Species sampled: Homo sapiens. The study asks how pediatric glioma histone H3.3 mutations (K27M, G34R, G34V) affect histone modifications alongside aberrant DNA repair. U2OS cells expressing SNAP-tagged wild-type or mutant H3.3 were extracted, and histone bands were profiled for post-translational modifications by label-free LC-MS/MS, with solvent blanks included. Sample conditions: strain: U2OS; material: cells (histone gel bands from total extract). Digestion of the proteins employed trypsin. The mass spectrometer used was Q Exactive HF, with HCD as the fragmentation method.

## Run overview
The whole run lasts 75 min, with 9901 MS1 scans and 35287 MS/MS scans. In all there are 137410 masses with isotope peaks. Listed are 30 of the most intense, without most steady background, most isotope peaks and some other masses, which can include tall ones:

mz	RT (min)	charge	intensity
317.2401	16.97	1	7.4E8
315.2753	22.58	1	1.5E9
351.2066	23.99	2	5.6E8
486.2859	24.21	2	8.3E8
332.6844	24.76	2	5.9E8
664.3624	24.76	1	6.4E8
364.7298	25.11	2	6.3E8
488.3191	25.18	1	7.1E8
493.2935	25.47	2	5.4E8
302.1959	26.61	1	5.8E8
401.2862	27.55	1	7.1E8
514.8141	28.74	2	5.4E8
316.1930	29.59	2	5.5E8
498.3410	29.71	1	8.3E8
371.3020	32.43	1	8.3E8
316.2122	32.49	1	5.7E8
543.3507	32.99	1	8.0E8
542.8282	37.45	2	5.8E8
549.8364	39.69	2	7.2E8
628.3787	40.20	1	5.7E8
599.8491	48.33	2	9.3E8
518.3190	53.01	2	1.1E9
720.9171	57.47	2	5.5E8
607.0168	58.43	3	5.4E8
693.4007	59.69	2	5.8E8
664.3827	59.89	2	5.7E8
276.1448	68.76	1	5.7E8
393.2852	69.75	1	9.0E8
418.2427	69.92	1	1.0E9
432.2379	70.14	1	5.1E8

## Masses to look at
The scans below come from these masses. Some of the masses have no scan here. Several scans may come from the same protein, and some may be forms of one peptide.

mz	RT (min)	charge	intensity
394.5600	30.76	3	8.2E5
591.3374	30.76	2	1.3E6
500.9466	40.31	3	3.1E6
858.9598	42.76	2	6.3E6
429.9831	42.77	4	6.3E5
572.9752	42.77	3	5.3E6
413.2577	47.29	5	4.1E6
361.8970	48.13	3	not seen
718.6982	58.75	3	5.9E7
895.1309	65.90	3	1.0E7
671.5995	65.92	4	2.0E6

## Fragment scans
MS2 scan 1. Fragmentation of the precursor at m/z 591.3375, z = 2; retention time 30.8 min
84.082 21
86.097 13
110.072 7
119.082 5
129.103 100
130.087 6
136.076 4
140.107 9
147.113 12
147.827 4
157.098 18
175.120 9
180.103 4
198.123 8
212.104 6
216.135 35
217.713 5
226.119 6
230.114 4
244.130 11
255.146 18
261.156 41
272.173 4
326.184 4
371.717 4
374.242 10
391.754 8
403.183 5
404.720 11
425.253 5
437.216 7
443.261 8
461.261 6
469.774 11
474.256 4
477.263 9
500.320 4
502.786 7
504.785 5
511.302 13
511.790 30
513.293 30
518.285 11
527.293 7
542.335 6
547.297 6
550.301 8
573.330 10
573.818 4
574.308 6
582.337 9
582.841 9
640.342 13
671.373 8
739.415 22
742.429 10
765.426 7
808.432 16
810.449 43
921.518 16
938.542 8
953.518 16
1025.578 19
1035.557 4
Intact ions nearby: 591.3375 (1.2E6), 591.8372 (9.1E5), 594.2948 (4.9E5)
Annotation: 147.113 [y1], 261.156 [y2], 374.242 [y3], 511.302 [y4], 640.342 [y5], 739.415 [y6], 810.449 [y7], 938.542 [y8], 469.774 [y8 2+], 1025.578 [y9], 513.293 [y9 2+], 157.098 [b2], 244.130 [b3], 443.261 [b5], 542.335 [b6], 671.373 [b7], 808.432 [b8], 404.720 [b8 2+], 921.518 [b9], 461.261 [b9 2+], 1035.557 [b10], 518.285 [b10 2+], 130.087 [y1-NH3], 504.785 [y9-NH3 2+], 226.119 [b3-H2O], 425.253 [b5-H2O], 129.103 [a2], 216.135 [a3], 582.337 [precursor-H2O 2+], 437.216 [AVEH internal], 84.082 [imm(K-NH3)], 86.097 [imm(L/I)], 110.072 [imm(H)], 582.841 [precursor-H2O 2+ isotope]
Leading candidate: GVSKAVEHINK (very strong)

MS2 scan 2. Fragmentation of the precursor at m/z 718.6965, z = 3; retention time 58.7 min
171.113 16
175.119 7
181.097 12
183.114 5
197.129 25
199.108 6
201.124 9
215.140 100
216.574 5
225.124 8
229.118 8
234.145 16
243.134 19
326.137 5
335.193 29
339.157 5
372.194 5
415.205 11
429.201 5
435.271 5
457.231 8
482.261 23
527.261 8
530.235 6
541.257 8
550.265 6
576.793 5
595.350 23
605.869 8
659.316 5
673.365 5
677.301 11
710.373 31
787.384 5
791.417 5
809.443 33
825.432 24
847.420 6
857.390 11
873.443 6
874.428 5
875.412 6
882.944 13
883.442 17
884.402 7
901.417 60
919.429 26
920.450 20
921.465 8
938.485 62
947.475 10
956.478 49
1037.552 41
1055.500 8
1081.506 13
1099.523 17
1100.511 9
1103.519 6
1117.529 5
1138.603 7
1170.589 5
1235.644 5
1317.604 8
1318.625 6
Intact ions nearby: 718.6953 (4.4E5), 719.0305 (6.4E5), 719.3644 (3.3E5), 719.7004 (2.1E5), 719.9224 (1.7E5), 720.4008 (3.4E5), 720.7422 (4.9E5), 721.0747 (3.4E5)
Annotation: 234.145 [y2], 335.193 [y3], 482.261 [y4], 595.350 [y5], 710.373 [y6], 809.443 [y7], 938.485 [y8], 1037.552 [y9], 1138.603 [y10], 1235.644 [y11], 825.432 [y15 2+], 882.944 [y16 2+], 956.478 [y17 2+], 243.134 [b2], 919.429 [b8], 1117.529 [b10], 921.465 [y8-NH3], 874.428 [y16-NH3 2+], 947.475 [y17-H2O 2+], 225.124 [b2-H2O], 372.194 [b3-H2O], 901.417 [b8-H2O], 1099.523 [b10-H2O], 1100.511 [b10-NH3], 550.265 [b10-H2O 2+], 215.140 [a2], 171.113 [PT-CO internal], 181.097 [PT-H2O internal], 183.114 [TV-H2O internal], 199.108 [PT internal], 201.124 [TV internal], 229.118 [VE internal], 415.205 [SRGN internal], 457.231 [EVDL internal], 883.442 [y16 2+ isotope]
Leading candidate: EIFDSRGNPTVEVDLFTSK (very strong)

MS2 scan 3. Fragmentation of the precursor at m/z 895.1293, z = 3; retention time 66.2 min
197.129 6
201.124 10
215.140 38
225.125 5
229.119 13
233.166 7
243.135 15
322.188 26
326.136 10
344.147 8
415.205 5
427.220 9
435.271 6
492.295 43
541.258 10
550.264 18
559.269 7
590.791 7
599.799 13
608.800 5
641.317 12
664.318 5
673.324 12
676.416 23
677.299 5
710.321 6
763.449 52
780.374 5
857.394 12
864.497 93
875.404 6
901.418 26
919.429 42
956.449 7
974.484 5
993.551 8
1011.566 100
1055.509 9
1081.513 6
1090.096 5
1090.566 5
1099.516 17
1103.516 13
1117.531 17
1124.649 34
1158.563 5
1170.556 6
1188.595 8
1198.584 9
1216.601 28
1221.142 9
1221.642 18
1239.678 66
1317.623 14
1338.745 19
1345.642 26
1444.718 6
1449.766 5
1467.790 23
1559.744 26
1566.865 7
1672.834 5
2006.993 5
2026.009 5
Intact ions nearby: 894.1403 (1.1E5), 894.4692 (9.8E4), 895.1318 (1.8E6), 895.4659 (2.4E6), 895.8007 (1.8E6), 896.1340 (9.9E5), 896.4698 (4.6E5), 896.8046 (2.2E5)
Relative to scan 2, the neutral mass is about 529.30 Da heavier. The peaks in common include scan 2's b2, b8 and b10. Shifted by that mass: that scan's y2 to 763.449 (y6 here), y3 to 864.497 (y7 here), y4 to 1011.566 (y8 here), y5 to 1124.649 (y9 here), y6 to 1239.678 (y10 here).
Annotation: 322.188 [y2], 435.271 [y3], 492.295 [y4], 676.416 [y5], 763.449 [y6], 864.497 [y7], 1011.566 [y8], 1124.649 [y9], 1239.678 [y10], 1338.745 [y11], 1467.790 [y12], 1566.865 [y13], 243.135 [b2], 919.429 [b8], 1117.531 [b10], 559.269 [b10 2+], 1216.601 [b11], 608.800 [b11 2+], 1345.642 [b12], 673.324 [b12 2+], 1444.718 [b13], 1559.744 [b14], 780.374 [b14 2+], 1672.834 [b15], 993.551 [y8-H2O], 1449.766 [y12-H2O], 225.125 [b2-H2O], 901.418 [b8-H2O], 1099.516 [b10-H2O], 550.264 [b10-H2O 2+], 1198.584 [b11-H2O], 599.799 [b11-H2O 2+], 664.318 [b12-H2O 2+], 215.140 [a2], 201.124 [TV internal], 229.119 [VE internal], 326.136 [EVD-H2O internal], 344.147 [EVD internal], 415.205 [SRGN internal], 427.220 [PTVE internal], 641.317 [PTVEVD internal]
Leading candidate: EIFDSRGNPTVEVDLFTSK[+56.0262]GLFR (strong)

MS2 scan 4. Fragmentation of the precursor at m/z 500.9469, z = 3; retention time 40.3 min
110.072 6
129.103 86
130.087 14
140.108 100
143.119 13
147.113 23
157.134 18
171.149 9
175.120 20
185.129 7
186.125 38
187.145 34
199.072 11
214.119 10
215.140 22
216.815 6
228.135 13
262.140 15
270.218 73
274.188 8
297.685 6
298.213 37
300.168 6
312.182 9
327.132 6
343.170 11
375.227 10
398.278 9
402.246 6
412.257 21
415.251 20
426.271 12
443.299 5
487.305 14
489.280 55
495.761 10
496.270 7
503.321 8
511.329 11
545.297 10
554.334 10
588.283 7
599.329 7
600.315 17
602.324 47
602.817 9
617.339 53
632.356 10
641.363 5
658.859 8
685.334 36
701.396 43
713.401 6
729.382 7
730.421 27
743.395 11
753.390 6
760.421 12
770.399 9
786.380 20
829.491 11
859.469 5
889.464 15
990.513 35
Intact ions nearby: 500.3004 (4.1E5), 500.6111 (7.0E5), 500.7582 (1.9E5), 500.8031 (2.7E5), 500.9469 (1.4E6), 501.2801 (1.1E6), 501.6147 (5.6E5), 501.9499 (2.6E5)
Annotation: 147.113 [y1], 262.140 [y2], 375.227 [y3], 503.321 [y4], 760.421 [y6], 889.464 [y7], 990.513 [y8], 495.761 [y8 2+], 545.297 [y9 2+], 658.859 [y11 2+], 298.213 [b2], 412.257 [b3], 511.329 [b4], 129.103 [y1-H2O], 130.087 [y1-NH3], 743.395 [y6-NH3], 297.685 [b5-H2O 2+], 157.134 [a1], 270.218 [a2]
Leading candidate: K[+56.0262]LNVTEQEKIDK (strong)

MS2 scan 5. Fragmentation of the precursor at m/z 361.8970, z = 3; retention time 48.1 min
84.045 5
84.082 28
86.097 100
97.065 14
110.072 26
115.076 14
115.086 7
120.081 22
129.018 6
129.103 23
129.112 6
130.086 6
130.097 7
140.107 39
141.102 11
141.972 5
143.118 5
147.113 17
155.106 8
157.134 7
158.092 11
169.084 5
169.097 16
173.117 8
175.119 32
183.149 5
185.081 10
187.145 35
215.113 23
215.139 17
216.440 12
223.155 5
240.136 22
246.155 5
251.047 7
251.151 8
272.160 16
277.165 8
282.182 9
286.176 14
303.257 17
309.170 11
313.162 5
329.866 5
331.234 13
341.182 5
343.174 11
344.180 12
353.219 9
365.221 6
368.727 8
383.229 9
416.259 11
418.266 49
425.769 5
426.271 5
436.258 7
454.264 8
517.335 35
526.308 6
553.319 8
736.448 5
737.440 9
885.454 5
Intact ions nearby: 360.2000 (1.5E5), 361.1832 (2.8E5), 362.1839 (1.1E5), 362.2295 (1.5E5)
Annotation: 147.113 [y1], 331.234 [y2], 418.266 [y3], 517.335 [y4], 215.139 [b2], 286.176 [b3], 383.229 [b4], 454.264 [b5], 129.103 [y1-H2O], 130.086 [y1-NH3], 426.271 [y8-H2O 2+], 365.221 [b4-H2O], 436.258 [b5-H2O], 187.145 [a2], 240.136 [APA internal], 282.182 [IAP internal], 353.219 [IAPA internal], 84.082 [imm(K-NH3)], 86.097 [imm(L/I)]
Leading candidate: TIAPALVSK[+56.0262]K (strong)

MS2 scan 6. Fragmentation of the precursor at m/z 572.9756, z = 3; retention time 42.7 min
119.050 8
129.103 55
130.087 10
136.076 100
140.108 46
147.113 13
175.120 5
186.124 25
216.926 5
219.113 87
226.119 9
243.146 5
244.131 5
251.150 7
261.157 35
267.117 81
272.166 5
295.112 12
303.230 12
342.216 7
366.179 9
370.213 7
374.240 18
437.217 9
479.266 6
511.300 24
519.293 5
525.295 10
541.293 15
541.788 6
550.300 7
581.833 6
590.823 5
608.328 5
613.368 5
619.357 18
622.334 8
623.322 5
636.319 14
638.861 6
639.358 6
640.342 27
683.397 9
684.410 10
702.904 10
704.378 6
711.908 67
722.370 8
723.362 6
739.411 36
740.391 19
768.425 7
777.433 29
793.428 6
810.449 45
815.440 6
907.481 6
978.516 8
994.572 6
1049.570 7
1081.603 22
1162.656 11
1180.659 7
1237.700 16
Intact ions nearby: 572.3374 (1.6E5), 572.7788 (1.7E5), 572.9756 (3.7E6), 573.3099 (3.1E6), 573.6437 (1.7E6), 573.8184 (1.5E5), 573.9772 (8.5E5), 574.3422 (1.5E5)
Against scan 1, the neutral mass is about 535.24 Da heavier. The peaks in common include scan 1's y1, y2, y3, y4, y5, y6 and y7. Moved by the same mass: scan 1's b5 to 978.516 (b9 here).
Annotation: 147.113 [y1], 261.157 [y2], 374.240 [y3], 511.300 [y4], 640.342 [y5], 739.411 [y6], 370.213 [y6 2+], 810.449 [y7], 994.572 [y8], 1081.603 [y9], 1180.659 [y10], 1237.700 [y11], 619.357 [y11 2+], 683.397 [y12 2+], 711.908 [y13 2+], 777.433 [y14 2+], 295.112 [b2], 636.319 [b6], 907.481 [b8], 978.516 [b9], 129.103 [y1-H2O], 130.087 [y1-NH3], 243.146 [y2-H2O], 244.131 [y2-NH3], 622.334 [y5-H2O], 623.322 [y5-NH3], 793.428 [y7-NH3], 1162.656 [y10-H2O], 581.833 [y10-H2O 2+], 702.904 [y13-H2O 2+], 768.425 [y14-H2O 2+], 267.117 [a2], 608.328 [a6], 186.124 [GK internal], 251.150 [HI internal], 342.216 [GKGV internal], 366.179 [VEH internal], 437.217 [AVEH internal], 479.266 [VEHI internal], 136.076 [imm(Y)]
Leading candidate: YMGKGVSK[+56.0262]AVEHINK (strong)

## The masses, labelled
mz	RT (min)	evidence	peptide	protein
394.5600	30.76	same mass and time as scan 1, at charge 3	GVSKAVEHINK	ENO1
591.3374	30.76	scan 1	GVSKAVEHINK	ENO1
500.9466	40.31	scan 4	K[+56.0262]LNVTEQEKIDK	ENO1
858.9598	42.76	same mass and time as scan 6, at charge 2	YMGKGVSK[+56.0262]AVEHINK	ENO1
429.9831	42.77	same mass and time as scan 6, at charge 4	YMGKGVSK[+56.0262]AVEHINK	ENO1
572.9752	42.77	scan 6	YMGKGVSK[+56.0262]AVEHINK	ENO1
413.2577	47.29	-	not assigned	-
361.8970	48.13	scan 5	TIAPALVSK[+56.0262]K	ENO1
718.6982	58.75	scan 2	EIFDSRGNPTVEVDLFTSK	ENO1
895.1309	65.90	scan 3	EIFDSRGNPTVEVDLFTSK[+56.0262]GLFR	ENO1
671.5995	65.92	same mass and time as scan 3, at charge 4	EIFDSRGNPTVEVDLFTSK[+56.0262]GLFR	ENO1

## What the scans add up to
- Scans 1, 2, 3, 4, 5 and 6: 6 peptides of Alpha-enolase (ENO1, P06733). These scans cover residues 10-32 and 57-92 of its 434 residues.